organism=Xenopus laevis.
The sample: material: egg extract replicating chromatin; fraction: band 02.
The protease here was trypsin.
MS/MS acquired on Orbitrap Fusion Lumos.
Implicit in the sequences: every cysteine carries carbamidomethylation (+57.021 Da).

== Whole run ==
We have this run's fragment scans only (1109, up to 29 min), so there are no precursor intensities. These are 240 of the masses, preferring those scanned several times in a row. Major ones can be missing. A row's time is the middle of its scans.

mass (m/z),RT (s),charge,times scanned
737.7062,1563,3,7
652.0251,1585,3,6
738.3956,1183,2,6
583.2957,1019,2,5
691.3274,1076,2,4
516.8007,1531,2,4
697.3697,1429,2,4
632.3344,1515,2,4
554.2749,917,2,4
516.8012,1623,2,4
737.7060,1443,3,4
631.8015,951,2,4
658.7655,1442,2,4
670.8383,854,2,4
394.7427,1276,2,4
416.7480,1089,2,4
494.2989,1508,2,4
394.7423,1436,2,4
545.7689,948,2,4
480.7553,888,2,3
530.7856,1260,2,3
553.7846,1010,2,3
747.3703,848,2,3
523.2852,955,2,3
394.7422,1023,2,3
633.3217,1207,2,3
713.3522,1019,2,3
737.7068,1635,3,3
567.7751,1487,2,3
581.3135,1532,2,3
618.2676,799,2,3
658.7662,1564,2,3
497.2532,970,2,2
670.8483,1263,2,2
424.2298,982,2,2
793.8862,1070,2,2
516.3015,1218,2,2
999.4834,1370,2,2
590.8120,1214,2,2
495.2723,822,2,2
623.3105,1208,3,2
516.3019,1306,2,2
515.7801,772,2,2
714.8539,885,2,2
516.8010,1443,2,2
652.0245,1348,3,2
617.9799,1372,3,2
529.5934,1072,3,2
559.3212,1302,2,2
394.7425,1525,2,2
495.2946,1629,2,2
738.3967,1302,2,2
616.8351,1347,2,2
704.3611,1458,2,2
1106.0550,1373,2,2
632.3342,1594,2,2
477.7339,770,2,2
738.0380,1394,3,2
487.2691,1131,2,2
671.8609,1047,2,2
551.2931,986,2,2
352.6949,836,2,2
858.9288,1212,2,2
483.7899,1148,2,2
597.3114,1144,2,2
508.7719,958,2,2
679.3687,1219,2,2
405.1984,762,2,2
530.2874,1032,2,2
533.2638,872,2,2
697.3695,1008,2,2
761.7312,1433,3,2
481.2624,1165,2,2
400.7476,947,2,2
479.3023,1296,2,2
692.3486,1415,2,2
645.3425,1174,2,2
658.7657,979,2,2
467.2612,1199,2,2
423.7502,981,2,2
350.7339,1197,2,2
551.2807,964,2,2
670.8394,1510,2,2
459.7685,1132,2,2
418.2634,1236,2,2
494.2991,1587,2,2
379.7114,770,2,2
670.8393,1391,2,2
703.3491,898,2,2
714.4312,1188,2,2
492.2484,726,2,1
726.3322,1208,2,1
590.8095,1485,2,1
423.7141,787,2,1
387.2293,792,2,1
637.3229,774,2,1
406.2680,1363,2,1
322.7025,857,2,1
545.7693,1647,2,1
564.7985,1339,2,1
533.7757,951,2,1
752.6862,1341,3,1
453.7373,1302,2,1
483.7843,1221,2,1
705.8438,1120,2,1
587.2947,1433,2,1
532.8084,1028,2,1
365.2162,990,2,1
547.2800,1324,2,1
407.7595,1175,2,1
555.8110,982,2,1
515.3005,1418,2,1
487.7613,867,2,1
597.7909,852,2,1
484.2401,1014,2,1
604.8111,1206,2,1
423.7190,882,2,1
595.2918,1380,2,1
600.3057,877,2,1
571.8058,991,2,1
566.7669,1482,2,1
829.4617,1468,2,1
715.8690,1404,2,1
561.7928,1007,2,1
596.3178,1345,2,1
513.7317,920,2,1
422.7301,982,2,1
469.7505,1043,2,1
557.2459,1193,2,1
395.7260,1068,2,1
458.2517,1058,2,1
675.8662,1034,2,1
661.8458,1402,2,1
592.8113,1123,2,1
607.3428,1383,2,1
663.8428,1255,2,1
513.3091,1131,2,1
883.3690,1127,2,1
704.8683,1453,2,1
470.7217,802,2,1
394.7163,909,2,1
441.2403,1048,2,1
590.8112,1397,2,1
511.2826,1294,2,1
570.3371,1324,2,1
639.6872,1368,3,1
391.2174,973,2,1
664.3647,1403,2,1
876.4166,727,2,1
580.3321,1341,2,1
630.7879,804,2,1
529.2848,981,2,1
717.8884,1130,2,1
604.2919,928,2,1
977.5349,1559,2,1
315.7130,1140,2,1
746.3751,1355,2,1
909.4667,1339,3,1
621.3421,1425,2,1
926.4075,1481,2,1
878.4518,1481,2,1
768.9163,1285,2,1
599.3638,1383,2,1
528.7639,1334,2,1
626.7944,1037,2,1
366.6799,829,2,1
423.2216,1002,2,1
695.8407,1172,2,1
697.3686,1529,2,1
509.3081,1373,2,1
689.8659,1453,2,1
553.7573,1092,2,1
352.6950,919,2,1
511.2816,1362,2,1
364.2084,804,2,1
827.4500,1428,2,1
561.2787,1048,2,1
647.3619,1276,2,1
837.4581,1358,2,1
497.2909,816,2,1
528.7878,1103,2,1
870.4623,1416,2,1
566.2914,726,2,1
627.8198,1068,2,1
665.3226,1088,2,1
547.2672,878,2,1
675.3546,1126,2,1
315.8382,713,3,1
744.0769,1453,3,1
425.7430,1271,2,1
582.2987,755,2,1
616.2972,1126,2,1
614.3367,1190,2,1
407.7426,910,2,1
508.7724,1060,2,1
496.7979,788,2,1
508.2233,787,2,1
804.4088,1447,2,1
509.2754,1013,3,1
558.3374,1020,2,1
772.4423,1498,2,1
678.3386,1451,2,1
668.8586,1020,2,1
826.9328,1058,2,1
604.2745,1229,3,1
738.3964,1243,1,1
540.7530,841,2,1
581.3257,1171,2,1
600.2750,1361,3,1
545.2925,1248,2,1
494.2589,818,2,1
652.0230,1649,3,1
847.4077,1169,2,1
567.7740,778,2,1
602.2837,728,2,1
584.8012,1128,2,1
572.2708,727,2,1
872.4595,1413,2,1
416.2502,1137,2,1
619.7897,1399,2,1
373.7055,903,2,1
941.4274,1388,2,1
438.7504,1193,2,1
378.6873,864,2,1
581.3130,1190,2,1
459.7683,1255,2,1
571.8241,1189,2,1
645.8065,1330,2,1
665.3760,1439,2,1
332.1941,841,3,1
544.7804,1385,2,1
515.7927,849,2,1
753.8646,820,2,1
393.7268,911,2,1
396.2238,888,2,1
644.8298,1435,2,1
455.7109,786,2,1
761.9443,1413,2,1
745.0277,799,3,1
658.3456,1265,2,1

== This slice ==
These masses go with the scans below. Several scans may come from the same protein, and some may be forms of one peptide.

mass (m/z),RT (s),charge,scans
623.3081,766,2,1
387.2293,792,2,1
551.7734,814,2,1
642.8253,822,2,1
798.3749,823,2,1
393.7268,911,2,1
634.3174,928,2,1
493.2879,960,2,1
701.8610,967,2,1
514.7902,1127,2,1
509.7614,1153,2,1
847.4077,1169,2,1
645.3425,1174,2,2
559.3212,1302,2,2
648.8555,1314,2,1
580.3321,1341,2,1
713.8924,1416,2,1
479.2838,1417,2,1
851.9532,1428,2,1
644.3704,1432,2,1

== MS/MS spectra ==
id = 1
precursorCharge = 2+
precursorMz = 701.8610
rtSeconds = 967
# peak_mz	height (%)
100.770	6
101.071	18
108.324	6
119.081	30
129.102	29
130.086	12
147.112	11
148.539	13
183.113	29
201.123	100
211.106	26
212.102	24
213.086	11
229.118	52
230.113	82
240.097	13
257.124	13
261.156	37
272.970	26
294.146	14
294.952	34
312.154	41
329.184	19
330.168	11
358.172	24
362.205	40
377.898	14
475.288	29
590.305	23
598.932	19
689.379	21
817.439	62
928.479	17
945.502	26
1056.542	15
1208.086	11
Peptide candidates: {"EVTQQGAVDLTNK": "99%"}
From: Protein ELYS (ahctf1, Q5U249)
Identified fragments: 101.071: Imm-Q; 129.102: y1-H2O; 130.086: y1-NH3; 147.112: y1; 201.123: a2; 211.106: b2-H2O; 212.102: int(TQ-H2O); 229.118: b2; 230.113: int(TQ); 257.124: int(QQ); 261.156: y2; 312.154: b3-H2O; 329.184: int(VTQ); 330.168: b3; 358.172: int(TQQ); 362.205: y3; 475.288: y4; 590.305: y5; 689.379: y6; 817.439: y8; 928.479: y9-NH3; 945.502: y9; 1056.542: y10-NH3

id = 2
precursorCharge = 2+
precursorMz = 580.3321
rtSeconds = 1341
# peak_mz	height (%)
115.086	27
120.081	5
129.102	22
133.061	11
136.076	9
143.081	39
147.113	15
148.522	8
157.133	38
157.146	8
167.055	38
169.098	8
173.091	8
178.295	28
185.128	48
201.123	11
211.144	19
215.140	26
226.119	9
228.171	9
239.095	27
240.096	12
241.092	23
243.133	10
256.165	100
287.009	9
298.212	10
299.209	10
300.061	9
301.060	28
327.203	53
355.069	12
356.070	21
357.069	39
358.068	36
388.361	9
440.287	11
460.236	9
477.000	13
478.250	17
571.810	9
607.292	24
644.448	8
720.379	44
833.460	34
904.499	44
Peptide candidates: {"AAIAILEETTK": "99%"}
From: Nuclear pore complex protein Nup153 (ranbp2.L, A0A8J1MB46)
Identified fragments: 115.086: a2; 129.102: y1-H2O; 143.081: b2; 147.113: y1; 157.133: int(AI-CO); 185.128: int(AI); 215.140: int(LE-CO); 228.171: a3; 243.133: int(LE); 256.165: b3; 298.212: int(IAI); 299.209: a4; 327.203: b4; 440.287: b5; 460.236: y4-H2O; 478.250: y4; 607.292: y5; 720.379: y6; 833.460: y7; 904.499: y8

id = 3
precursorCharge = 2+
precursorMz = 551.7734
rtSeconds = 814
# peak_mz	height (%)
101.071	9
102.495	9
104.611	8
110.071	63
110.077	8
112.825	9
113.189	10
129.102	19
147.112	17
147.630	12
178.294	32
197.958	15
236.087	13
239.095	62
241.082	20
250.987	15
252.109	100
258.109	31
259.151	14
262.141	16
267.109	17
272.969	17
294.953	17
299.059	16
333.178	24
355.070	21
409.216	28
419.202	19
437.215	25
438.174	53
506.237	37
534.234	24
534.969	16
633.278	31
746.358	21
Peptide candidates: {"QEVIGDQADK": "99%"}
From: DNA helicase (XELAEV_18032051mg, A0A974HGC1)
Identified fragments: 101.071: a1; 129.102: y1-H2O; 147.112: y1; 241.082: b2-NH3; 258.109: b2; 262.141: y2; 333.178: y3; 633.278: y6; 746.358: y7

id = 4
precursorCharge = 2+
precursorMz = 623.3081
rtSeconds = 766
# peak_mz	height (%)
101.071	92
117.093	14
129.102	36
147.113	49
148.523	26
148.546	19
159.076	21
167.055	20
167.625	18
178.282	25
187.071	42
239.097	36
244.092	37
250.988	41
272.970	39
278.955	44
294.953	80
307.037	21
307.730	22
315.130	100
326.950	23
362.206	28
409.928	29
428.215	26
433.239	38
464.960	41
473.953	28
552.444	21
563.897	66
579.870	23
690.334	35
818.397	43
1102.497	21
Peptide candidates: {"ADQLQEQASQK": "99%"}
From: Nucleoprotein TPR (tpr, Q5EE04)
Identified fragments: 101.071: Imm-Q; 129.102: y1-H2O; 147.113: y1; 159.076: a2; 187.071: b2; 315.130: b3; 362.206: y3; 428.215: b4; 433.239: y4; 690.334: y6; 818.397: y7

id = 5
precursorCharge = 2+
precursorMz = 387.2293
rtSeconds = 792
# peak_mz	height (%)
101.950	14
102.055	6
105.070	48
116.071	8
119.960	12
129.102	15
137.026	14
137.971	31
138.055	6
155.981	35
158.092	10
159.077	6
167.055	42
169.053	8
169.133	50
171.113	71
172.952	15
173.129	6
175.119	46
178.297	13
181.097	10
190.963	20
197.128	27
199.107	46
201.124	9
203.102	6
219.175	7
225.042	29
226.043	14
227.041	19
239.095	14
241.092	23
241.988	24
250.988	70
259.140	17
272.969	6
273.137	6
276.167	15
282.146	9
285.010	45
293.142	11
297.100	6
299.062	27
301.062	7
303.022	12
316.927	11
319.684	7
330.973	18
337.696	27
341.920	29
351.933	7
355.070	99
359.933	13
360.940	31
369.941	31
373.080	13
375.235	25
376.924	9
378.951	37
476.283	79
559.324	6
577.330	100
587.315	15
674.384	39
Peptide candidates: {"VPTTVTR": "99%"}
From: Protein ELYS (ahctf1, Q5U249)
Identified fragments: 158.092: y1-NH3; 169.133: a2; 175.119: y1; 197.128: b2; 259.140: y2-NH3; 276.167: y2; 337.696: y6++; 375.235: y3; 476.283: y4; 559.324: y5-H2O; 577.330: y5; 674.384: y6

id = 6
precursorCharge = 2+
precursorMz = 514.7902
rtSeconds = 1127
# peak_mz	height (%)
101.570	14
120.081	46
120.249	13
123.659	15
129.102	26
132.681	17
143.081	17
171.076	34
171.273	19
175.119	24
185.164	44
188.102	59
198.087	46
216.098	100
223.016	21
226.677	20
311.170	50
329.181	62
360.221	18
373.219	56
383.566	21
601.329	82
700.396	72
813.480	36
Peptide candidates: {"NTLVIDTPR": "90%"}
From: DNA helicase (XELAEV_18032051mg, A0A974HGC1)
Identified fragments: 175.119: y1; 188.102: a2; 198.087: b2-H2O; 216.098: b2; 311.170: b3-H2O; 329.181: b3; 373.219: y3; 601.329: y5; 700.396: y6; 813.480: y7

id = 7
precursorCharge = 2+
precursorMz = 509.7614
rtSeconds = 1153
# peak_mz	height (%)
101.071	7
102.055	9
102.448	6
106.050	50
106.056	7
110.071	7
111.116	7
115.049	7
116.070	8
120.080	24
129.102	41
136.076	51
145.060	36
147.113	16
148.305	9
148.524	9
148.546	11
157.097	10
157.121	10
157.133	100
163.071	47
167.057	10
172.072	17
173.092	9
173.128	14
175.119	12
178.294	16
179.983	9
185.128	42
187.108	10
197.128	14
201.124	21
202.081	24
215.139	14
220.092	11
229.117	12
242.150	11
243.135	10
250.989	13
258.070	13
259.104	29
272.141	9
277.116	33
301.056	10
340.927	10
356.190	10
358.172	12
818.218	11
Peptide candidates: none found

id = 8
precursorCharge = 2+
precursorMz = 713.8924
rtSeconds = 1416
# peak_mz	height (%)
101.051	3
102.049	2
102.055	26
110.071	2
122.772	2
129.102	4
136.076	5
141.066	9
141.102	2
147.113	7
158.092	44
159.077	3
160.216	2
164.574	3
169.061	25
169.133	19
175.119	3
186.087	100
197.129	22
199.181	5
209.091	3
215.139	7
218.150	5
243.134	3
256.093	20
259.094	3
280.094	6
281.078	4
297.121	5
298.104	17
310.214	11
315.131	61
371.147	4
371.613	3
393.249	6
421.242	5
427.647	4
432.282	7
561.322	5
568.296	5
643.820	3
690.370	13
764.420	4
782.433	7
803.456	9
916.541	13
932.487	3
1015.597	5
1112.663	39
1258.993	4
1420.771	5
Peptide candidates: {"NAEPVLLEETLAK": "99%"}
From: Marker of proliferation Ki-67 S homeolog (mki67.S, Q08BU2)
Identified fragments: 102.055: Imm-E; 129.102: y1-H2O; 147.113: y1; 158.092: a2; 169.061: b2-NH3; 169.133: int(PV-CO); 186.087: b2; 197.129: int(PV); 215.139: int(TL); 218.150: y2; 243.134: int(LE); 259.094: int(EE); 297.121: b3-H2O; 298.104: b3-NH3; 310.214: int(PVL); 315.131: b3; 432.282: y4; 561.322: y5; 690.370: y6; 803.456: y7; 916.541: y8; 1015.597: y9; 1112.663: y10

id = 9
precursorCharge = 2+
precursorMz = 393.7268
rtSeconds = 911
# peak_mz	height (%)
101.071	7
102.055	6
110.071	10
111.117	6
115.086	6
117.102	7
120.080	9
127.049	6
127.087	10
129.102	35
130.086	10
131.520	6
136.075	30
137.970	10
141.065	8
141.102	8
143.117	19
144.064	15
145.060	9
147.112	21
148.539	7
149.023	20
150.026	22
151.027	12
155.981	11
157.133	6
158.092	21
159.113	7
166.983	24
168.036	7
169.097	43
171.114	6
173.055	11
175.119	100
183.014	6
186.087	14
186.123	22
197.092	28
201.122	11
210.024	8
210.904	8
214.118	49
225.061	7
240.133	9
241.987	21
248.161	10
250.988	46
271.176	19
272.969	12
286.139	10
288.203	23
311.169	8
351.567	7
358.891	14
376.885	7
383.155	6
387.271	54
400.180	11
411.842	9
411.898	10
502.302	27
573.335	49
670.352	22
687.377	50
Peptide candidates: {"VNADVIR": "95%"}
From: Zinc finger protein 462 (znf462.L, A0A1L8HYI8)
Identified fragments: 158.092: y1-NH3; 175.119: y1; 186.087: int(NA); 186.123: a2; 197.092: b2-NH3; 214.118: b2; 271.176: y2-NH3; 286.139: int(ADV); 288.203: y2; 383.155: b4-NH3; 387.271: y3; 400.180: b4; 502.302: y4; 573.335: y5; 670.352: y6-NH3; 687.377: y6

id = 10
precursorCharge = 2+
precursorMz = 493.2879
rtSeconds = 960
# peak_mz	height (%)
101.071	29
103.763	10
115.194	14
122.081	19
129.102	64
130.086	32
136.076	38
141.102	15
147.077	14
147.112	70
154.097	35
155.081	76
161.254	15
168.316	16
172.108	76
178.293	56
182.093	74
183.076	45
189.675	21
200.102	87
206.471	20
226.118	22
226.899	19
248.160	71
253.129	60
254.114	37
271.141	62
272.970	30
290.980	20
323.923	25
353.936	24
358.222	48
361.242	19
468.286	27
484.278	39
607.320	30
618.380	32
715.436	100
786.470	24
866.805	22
Peptide candidates: {"QAAPGSIITK": "99%"}
From: Protein ELYS (ahctf1, Q5U249)
Identified fragments: 101.071: a1; 129.102: y1-H2O; 130.086: y1-NH3; 147.112: y1; 155.081: int(PG); 172.108: a2; 182.093: b2-H2O; 183.076: b2-NH3; 200.102: b2; 226.118: int(APG); 248.160: y2; 253.129: b3-H2O; 254.114: b3-NH3; 271.141: b3; 358.222: y7++; 361.242: y3; 484.278: p-H2O++; 607.320: b7-H2O; 618.380: y6; 715.436: y7; 786.470: y8

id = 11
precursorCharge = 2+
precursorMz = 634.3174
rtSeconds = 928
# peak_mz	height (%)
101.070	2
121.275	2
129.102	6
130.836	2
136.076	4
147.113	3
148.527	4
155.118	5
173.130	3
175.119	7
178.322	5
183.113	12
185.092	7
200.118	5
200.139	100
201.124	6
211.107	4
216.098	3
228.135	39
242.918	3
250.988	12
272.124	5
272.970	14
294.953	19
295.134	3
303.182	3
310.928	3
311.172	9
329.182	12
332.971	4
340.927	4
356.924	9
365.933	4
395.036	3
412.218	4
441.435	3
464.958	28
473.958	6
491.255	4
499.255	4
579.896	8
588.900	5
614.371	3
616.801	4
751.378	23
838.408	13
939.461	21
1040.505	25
Peptide candidates: {"NLTTSPYTSQR": "99%"}
From: Mediator of DNA damage checkpoint protein 1 (mdc1.L, A0A8J0TJ65)
Identified fragments: 101.070: Imm-Q; 136.076: Imm-Y; 175.119: y1; 185.092: int(SP); 200.139: a2; 211.107: b2-NH3; 216.098: int(SQ); 228.135: b2; 303.182: y2; 311.172: b3-H2O; 329.182: b3; 412.218: b4-H2O; 491.255: y4; 499.255: b5-H2O; 751.378: y6; 838.408: y7; 939.461: y8; 1040.505: y9

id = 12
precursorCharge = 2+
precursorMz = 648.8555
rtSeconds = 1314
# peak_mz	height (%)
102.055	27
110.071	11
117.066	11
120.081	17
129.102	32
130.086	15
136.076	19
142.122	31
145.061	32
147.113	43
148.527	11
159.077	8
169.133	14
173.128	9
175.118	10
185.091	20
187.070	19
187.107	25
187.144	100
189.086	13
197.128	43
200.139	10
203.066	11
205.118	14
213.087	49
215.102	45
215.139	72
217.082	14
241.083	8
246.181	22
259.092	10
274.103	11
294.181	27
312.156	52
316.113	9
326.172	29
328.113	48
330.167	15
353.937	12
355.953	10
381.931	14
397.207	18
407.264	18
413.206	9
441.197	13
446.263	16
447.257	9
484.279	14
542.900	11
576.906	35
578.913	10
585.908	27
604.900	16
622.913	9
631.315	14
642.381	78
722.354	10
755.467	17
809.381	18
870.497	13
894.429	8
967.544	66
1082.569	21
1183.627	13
Peptide candidates: {"ITDPDLPVAEVK": "99%"}
From: Marker of proliferation Ki-67 S homeolog (mki67.S, Q08BU2)
Identified fragments: 102.055: Imm-E; 129.102: y1-H2O; 130.086: y1-NH3; 147.113: y1; 185.091: int(DP-CO); 187.144: a2; 189.086: int(TD-CO); 197.128: b2-H2O; 213.087: int(DP); 215.139: b2; 217.082: int(TD); 246.181: y2; 312.156: b3-H2O; 326.172: int(PDL); 328.113: int(DPD); 330.167: b3; 397.207: int(PVAE); 441.197: int(DPDL); 446.263: y4; 484.279: y9++; 642.381: y6; 755.467: y7; 870.497: y8; 967.544: y9; 1082.569: y10; 1183.627: y11

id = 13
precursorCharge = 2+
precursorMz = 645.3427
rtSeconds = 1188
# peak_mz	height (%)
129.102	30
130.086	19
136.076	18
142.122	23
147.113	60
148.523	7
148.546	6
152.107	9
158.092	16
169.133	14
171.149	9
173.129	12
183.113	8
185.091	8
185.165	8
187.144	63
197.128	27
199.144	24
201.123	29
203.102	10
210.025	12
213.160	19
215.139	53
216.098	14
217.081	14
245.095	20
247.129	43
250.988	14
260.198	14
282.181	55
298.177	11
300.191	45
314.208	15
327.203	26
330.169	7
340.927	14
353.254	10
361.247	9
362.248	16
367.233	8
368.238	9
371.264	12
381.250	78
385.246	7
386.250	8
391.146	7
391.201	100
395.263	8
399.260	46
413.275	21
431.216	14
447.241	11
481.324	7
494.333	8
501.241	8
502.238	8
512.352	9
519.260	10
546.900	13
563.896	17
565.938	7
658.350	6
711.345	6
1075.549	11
Peptide candidates: {"ITTDINLQPM[Oxidation]K": "50%", "LTTDLNLQPM[Oxidation]K": "50%"}
From: Nuclear pore complex protein Nup153 (ranbp2.L, A0A8J1MB46)
Identified fragments (best match): 129.102: y1-H2O; 130.086: y1-NH3; 147.113: y1; 187.144: a2; 197.128: b2-H2O; 215.139: b2; 298.177: b3-H2O; 327.203: y3-CH4SO; 391.201: y3; 431.216: b4; 502.238: y4-NH3; 519.260: y4; 658.350: b6; 1075.549: y9

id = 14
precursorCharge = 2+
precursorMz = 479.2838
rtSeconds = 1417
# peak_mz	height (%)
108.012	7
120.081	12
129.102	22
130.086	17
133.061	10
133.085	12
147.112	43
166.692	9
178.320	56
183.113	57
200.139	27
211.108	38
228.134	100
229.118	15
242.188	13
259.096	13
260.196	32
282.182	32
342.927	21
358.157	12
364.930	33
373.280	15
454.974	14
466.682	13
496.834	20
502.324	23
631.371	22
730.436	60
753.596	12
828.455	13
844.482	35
Peptide candidates: {"LNVEELLK": "99%"}
From: Protein ELYS (ahctf1, Q5U249)
Identified fragments: 129.102: y1-H2O; 130.086: y1-NH3; 147.112: y1; 200.139: a2; 211.108: b2-NH3; 228.134: b2; 229.118: int(VE); 242.188: y2-H2O; 260.196: y2; 373.280: y3; 502.324: y4; 631.371: y5; 730.436: y6; 844.482: y7

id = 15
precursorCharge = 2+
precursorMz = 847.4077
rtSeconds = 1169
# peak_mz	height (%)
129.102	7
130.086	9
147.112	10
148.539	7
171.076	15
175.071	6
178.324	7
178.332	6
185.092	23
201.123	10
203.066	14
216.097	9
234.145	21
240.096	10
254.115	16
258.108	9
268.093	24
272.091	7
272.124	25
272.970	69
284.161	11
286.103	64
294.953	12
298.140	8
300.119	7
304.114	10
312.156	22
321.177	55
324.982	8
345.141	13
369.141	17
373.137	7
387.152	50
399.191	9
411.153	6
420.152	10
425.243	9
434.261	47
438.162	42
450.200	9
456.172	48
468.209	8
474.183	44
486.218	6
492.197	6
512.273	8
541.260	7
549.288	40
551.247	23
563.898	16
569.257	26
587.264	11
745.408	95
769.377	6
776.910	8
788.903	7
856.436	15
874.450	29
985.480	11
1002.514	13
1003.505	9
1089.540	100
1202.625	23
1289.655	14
Peptide candidates: {"DSTTSISQEPVDLSSK": "99%"}
From: Nuclear pore complex protein Nup153 (ranbp2.L, A0A8J1MB46)
Identified fragments: 129.102: y1-H2O; 130.086: y1-NH3; 147.112: y1; 175.071: a2; 201.123: int(SI); 203.066: b2; 216.097: int(SQ); 234.145: y2; 240.096: int(QE-H2O); 258.108: int(QE); 286.103: b3-H2O; 304.114: b3; 312.156: int(PVD); 321.177: y3; 345.141: int(SQE); 387.152: b4-H2O; 425.243: int(PVDL); 434.261: y4; 474.183: b5-H2O; 492.197: b5; 512.273: int(PVDLS); 549.288: y5; 587.264: b6-H2O; 745.408: y7; 856.436: y8-H2O; 874.450: y8; 985.480: y9-NH3; 1002.514: y9; 1089.540: y10; 1202.625: y11; 1289.655: y12

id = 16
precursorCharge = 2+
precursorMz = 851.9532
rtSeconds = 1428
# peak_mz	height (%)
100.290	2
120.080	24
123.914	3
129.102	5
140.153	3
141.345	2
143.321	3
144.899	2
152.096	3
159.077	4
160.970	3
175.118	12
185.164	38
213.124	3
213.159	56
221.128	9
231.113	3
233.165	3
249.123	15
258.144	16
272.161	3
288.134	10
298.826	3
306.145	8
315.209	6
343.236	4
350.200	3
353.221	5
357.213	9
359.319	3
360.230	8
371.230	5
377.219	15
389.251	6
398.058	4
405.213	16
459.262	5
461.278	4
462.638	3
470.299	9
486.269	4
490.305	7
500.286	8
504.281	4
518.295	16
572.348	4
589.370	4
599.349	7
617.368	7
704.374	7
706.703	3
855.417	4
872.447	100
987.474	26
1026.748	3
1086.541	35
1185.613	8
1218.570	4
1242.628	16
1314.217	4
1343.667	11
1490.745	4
Peptide candidates: {"VLFTGVVDPAGEETIR": "99%"}
From: Mediator of DNA damage checkpoint protein 1 (mdc1.L, A0A8J0TJ65)
Identified fragments: 120.080: Imm-F; 159.077: int(TG); 175.118: y1; 185.164: a2; 213.159: b2; 221.128: int(FT-CO); 231.113: int(FT-H2O); 249.123: int(FT); 258.144: int(TGV); 288.134: int(FTG-H2O); 306.145: int(FTG); 357.213: int(TGVV); 360.230: b3; 389.251: y3; 405.213: int(FTGV); 461.278: b4; 490.305: a5; 500.286: b5-H2O; 518.295: b5; 589.370: a6; 599.349: b6-H2O; 617.368: b6; 855.417: y8-NH3; 872.447: y8; 987.474: y9; 1086.541: y10; 1185.613: b12; 1242.628: y12; 1343.667: y13; 1490.745: y14

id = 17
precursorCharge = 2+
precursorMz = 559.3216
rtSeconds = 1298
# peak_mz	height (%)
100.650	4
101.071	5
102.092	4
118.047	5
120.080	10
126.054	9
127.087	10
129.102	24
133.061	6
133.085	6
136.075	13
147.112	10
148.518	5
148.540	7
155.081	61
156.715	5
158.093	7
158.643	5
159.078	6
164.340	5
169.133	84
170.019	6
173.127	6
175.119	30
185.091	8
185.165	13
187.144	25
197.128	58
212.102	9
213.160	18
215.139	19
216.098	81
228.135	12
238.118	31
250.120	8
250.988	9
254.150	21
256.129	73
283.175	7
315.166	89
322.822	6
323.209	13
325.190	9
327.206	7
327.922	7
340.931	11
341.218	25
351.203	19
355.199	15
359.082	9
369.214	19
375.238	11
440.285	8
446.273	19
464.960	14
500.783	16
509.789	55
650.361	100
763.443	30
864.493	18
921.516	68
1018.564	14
Peptide candidates: unassigned

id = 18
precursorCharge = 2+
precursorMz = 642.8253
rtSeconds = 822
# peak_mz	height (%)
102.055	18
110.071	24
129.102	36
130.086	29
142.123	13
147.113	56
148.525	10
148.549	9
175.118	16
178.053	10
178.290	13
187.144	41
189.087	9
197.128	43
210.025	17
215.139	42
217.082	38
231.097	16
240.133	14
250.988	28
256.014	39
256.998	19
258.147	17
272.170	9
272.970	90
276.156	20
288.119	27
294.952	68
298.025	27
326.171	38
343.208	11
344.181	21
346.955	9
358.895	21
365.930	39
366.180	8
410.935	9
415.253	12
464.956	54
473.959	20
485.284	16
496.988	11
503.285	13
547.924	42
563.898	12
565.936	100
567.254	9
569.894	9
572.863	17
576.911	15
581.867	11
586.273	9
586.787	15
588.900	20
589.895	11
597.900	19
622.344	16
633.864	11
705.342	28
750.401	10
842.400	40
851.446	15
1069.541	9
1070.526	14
Peptide candidates: {"ITEVHSDNLEK": "99%"}
From: Mediator of DNA damage checkpoint protein 1 (mdc1.L, A0A8J0TJ65)
Identified fragments: 102.055: Imm-E; 110.071: Imm-H; 129.102: y1-H2O; 130.086: y1-NH3; 147.113: y1; 187.144: a2; 197.128: b2-H2O; 215.139: b2; 258.147: y2-H2O; 276.156: y2; 326.171: b3-H2O; 344.181: b3; 366.180: int(EVH); 503.285: y4; 705.342: y6; 842.400: y7

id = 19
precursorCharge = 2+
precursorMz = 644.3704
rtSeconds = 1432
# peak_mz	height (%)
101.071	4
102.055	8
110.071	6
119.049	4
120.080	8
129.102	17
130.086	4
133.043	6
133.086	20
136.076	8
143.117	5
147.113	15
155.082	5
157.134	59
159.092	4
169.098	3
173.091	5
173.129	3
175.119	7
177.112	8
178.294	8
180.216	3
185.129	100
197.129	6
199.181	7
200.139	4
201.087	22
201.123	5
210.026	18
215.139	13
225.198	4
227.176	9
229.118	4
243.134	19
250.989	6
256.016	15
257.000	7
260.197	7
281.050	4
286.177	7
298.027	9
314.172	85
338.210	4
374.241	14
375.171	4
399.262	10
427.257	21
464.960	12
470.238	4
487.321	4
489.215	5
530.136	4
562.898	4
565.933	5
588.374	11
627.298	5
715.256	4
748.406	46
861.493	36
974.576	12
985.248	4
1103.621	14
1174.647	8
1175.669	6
Peptide candidates: {"IAELICTLNIK": "99%"}
From: Nuclear pore complex protein Nup153 (ranbp2.L, A0A8J1MB46)
Identified fragments: 102.055: Imm-E; 129.102: y1-H2O; 130.086: y1-NH3; 133.043: Imm-C(cam); 147.113: y1; 157.134: a2; 173.091: int(AE-CO); 185.129: b2; 197.129: int(TL-H2O); 199.181: int(LI-CO); 201.087: int(AE); 215.139: int(TL); 227.176: int(LI); 243.134: int(EL); 260.197: y2; 286.177: a3; 314.172: b3; 374.241: y3; 375.171: int(ICT); 399.262: a4; 427.257: b4; 487.321: y4; 489.215: int(CTLN); 588.374: y5; 748.406: y6; 861.493: y7; 974.576: y8; 1103.621: y9; 1174.647: y10

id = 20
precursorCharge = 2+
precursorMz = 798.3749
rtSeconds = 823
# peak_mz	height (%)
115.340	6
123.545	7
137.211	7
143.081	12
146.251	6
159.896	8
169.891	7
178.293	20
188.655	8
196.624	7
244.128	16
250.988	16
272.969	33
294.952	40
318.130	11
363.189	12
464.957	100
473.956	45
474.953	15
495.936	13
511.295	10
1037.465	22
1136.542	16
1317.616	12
Peptide candidates: {"AATTDVSEGNTSVSEK": "90%"}
From: Marker of proliferation Ki-67 S homeolog (mki67.S, Q08BU2)
Identified fragments: 143.081: b2; 244.128: b3; 363.189: y3; 1037.465: y10; 1136.542: y11

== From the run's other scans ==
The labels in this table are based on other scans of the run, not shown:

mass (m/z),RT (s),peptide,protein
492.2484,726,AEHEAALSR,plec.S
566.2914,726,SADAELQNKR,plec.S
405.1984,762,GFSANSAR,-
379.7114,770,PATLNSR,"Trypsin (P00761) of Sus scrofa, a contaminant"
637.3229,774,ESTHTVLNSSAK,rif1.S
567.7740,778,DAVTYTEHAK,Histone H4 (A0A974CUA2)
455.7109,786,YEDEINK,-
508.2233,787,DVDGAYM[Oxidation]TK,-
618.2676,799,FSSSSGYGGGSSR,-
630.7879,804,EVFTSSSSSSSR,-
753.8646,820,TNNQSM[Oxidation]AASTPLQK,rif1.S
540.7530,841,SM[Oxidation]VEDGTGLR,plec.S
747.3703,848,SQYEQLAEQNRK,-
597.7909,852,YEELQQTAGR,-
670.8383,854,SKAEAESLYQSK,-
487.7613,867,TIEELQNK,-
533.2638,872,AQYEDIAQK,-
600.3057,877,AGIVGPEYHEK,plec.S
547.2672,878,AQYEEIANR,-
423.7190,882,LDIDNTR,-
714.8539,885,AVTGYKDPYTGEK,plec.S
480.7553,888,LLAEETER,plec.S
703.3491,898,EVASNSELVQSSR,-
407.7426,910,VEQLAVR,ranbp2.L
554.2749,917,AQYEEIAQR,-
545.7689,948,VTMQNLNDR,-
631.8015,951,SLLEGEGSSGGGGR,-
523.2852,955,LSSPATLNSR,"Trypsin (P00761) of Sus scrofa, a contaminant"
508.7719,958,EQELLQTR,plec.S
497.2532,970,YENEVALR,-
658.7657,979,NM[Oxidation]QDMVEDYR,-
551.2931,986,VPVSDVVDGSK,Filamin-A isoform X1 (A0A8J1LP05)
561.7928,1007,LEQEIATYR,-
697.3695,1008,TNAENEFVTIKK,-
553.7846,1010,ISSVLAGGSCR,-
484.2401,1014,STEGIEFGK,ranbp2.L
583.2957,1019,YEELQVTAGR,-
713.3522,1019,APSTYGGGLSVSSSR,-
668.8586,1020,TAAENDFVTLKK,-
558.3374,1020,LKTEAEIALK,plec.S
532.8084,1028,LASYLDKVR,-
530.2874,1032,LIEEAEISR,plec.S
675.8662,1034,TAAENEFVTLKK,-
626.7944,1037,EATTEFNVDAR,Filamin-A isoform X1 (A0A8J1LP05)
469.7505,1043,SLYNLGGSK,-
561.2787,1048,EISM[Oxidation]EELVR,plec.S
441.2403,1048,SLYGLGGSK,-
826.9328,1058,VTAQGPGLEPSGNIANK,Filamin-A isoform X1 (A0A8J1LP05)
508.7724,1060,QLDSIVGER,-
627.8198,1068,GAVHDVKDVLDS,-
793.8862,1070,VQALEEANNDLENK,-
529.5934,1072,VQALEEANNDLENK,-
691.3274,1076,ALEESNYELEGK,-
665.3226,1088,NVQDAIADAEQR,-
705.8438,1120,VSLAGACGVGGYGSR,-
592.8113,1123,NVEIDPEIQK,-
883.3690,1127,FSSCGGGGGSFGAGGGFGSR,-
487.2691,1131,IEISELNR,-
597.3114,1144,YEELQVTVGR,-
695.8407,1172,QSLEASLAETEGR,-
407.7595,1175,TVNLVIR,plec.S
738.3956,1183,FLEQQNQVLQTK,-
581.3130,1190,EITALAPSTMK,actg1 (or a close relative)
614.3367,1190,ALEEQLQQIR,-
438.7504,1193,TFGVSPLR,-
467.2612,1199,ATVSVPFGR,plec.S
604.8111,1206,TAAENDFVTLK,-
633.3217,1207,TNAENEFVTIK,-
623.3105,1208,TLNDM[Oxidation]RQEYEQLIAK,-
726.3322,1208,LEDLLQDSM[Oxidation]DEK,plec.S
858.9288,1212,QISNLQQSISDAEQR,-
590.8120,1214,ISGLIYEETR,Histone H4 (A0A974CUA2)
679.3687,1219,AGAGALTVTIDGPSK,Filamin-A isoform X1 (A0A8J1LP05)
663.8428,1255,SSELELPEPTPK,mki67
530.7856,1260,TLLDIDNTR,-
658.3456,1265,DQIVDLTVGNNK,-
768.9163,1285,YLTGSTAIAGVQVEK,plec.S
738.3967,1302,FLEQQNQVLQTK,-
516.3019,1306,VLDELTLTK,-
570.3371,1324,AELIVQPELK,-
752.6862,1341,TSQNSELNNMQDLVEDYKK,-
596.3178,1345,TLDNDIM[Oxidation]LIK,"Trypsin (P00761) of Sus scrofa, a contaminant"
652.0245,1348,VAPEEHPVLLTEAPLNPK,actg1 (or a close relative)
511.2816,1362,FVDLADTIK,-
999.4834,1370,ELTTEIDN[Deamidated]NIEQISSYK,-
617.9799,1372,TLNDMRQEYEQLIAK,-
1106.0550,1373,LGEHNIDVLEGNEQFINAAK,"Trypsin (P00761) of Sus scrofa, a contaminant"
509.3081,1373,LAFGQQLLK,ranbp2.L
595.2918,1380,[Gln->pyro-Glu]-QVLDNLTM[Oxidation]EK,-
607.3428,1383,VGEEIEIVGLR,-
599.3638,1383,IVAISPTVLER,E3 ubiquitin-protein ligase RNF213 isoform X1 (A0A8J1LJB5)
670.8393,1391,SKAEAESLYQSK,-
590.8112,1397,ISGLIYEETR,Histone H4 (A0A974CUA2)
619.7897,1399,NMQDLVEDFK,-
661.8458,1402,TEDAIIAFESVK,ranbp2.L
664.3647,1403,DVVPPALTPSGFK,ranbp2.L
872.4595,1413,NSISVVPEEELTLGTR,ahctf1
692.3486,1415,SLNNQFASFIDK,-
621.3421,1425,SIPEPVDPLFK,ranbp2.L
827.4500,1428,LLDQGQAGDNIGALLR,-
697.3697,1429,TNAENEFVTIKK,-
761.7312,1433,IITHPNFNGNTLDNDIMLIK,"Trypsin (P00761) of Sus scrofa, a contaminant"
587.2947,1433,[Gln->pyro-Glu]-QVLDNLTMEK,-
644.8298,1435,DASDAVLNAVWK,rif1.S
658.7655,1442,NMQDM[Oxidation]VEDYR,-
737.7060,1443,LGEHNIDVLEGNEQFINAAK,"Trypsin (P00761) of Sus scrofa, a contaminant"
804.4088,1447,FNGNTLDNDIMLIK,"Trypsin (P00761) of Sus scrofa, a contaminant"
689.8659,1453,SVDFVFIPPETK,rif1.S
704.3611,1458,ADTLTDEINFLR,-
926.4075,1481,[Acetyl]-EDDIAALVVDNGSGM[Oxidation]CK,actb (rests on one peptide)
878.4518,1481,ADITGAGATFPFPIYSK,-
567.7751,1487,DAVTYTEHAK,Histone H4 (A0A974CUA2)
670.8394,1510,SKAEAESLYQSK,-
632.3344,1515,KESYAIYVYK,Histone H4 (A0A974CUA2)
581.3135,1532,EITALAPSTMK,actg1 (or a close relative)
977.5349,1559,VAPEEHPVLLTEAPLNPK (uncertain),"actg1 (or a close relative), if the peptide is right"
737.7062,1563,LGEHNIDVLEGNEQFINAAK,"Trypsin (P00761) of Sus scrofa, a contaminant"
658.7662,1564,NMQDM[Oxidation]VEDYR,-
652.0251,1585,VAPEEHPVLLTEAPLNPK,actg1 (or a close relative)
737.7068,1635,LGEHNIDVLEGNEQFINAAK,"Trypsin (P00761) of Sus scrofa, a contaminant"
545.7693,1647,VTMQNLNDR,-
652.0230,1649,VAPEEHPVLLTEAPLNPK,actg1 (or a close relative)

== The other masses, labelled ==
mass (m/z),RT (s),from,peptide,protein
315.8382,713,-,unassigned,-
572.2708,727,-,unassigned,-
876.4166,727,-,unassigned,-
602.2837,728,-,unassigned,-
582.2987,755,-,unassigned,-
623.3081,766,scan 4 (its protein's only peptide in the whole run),ADQLQEQASQK,tpr (rests on one peptide)
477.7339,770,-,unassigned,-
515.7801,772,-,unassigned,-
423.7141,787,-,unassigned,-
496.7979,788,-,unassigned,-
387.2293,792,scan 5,VPTTVTR,ahctf1
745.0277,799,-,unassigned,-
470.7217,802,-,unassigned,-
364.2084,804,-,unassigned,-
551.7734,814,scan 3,QEVIGDQADK,DNA helicase (A0A974HGC1)
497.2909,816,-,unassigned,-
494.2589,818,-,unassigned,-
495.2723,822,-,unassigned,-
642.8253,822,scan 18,ITEVHSDNLEK,mdc1.L
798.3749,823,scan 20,AATTDVSEGNTSVSEK,mki67.S
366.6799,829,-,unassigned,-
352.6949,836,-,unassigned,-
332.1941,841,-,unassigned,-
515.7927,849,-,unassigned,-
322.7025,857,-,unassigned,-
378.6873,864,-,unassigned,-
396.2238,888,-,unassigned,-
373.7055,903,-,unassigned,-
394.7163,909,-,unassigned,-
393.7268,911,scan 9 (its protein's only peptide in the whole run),VNADVIR,znf462.L (rests on one peptide)
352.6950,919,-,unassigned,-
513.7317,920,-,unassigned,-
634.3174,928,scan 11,NLTTSPYTSQR,mdc1.L
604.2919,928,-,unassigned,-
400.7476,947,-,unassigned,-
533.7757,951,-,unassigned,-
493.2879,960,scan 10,QAAPGSIITK,ahctf1
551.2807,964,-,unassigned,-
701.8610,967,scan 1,EVTQQGAVDLTNK,ahctf1
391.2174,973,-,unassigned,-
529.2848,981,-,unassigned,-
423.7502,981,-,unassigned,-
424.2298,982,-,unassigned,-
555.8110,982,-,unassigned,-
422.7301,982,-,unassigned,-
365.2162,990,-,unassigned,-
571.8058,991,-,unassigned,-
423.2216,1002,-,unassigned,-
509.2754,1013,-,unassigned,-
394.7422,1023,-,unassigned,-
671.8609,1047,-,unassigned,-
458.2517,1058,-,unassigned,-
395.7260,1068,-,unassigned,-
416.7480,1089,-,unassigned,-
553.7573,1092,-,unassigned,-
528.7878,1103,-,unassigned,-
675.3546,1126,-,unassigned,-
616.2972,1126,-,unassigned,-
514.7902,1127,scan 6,NTLVIDTPR,DNA helicase (A0A974HGC1)
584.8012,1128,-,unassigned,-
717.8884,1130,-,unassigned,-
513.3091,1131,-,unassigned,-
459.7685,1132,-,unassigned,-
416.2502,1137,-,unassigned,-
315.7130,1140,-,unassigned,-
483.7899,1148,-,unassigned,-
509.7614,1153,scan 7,unassigned,-
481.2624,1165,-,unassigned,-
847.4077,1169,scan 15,DSTTSISQEPVDLSSK,ranbp2.L
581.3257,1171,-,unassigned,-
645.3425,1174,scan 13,ITTDINLQPM[Oxidation]K (I or L uncertain),ranbp2.L
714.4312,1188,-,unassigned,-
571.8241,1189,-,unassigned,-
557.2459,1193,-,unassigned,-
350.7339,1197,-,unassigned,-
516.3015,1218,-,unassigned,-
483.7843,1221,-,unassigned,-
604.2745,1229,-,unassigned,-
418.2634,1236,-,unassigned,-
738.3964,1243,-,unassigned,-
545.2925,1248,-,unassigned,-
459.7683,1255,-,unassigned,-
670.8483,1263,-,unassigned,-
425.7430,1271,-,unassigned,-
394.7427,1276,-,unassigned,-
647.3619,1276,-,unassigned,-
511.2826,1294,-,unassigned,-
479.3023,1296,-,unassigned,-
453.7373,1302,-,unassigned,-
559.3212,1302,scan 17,unassigned,-
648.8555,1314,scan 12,ITDPDLPVAEVK,mki67.S
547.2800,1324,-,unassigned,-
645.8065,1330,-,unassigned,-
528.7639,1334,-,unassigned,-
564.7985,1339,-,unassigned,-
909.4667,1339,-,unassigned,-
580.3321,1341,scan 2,AAIAILEETTK,ranbp2.L
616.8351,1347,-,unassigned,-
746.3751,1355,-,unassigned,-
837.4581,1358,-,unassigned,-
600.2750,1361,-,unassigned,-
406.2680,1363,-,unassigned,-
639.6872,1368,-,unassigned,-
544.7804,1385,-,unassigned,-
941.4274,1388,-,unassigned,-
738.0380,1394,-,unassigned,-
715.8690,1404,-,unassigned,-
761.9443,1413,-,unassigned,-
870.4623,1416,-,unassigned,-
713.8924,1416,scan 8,NAEPVLLEETLAK,mki67.S
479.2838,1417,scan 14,LNVEELLK,ahctf1
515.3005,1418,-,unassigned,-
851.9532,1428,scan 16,VLFTGVVDPAGEETIR,mdc1.L
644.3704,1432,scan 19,IAELICTLNIK,ranbp2.L
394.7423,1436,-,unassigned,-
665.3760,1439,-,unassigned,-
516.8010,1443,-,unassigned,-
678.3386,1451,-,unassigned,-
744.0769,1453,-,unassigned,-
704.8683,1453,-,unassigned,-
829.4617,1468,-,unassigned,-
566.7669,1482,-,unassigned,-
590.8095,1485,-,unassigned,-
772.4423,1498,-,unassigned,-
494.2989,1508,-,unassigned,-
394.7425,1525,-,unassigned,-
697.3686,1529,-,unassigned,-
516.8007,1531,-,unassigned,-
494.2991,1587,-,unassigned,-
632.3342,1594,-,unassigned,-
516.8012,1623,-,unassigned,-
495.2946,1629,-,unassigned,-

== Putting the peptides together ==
- Scans 1, 5, 10 and 14: 4 peptides of Protein ELYS (ahctf1, Q5U249). These scans cover residues 642-654, 901-908, 1038-1047 and 1471-1477 of its 2408 residues.
- Scans 2, 13, 15 and 19: 4 peptides of Nuclear pore complex protein Nup153 (ranbp2.L, A0A8J1MB46). These scans cover residues 100-110, 2250-2260, 2331-2341 and 2691-2706 of its 2931 residues.
- Scans 3 and 6: 2 peptides of DNA helicase (XELAEV_18032051mg, A0A974HGC1). These scans cover residues 1540-1548 and 1741-1750 of its 2975 residues.
- Scans 8, 12 and 20: 3 peptides of Marker of proliferation Ki-67 S homeolog (mki67.S, Q08BU2). These scans cover residues 2147-2159, 2272-2283 and 2419-2434 of its 2510 residues.
- Scans 11, 16 and 18: 3 peptides of Mediator of DNA damage checkpoint protein 1 (mdc1.L, A0A8J0TJ65). These scans cover residues 722-732, 1929-1939 and 1945-1960 of its 2144 residues.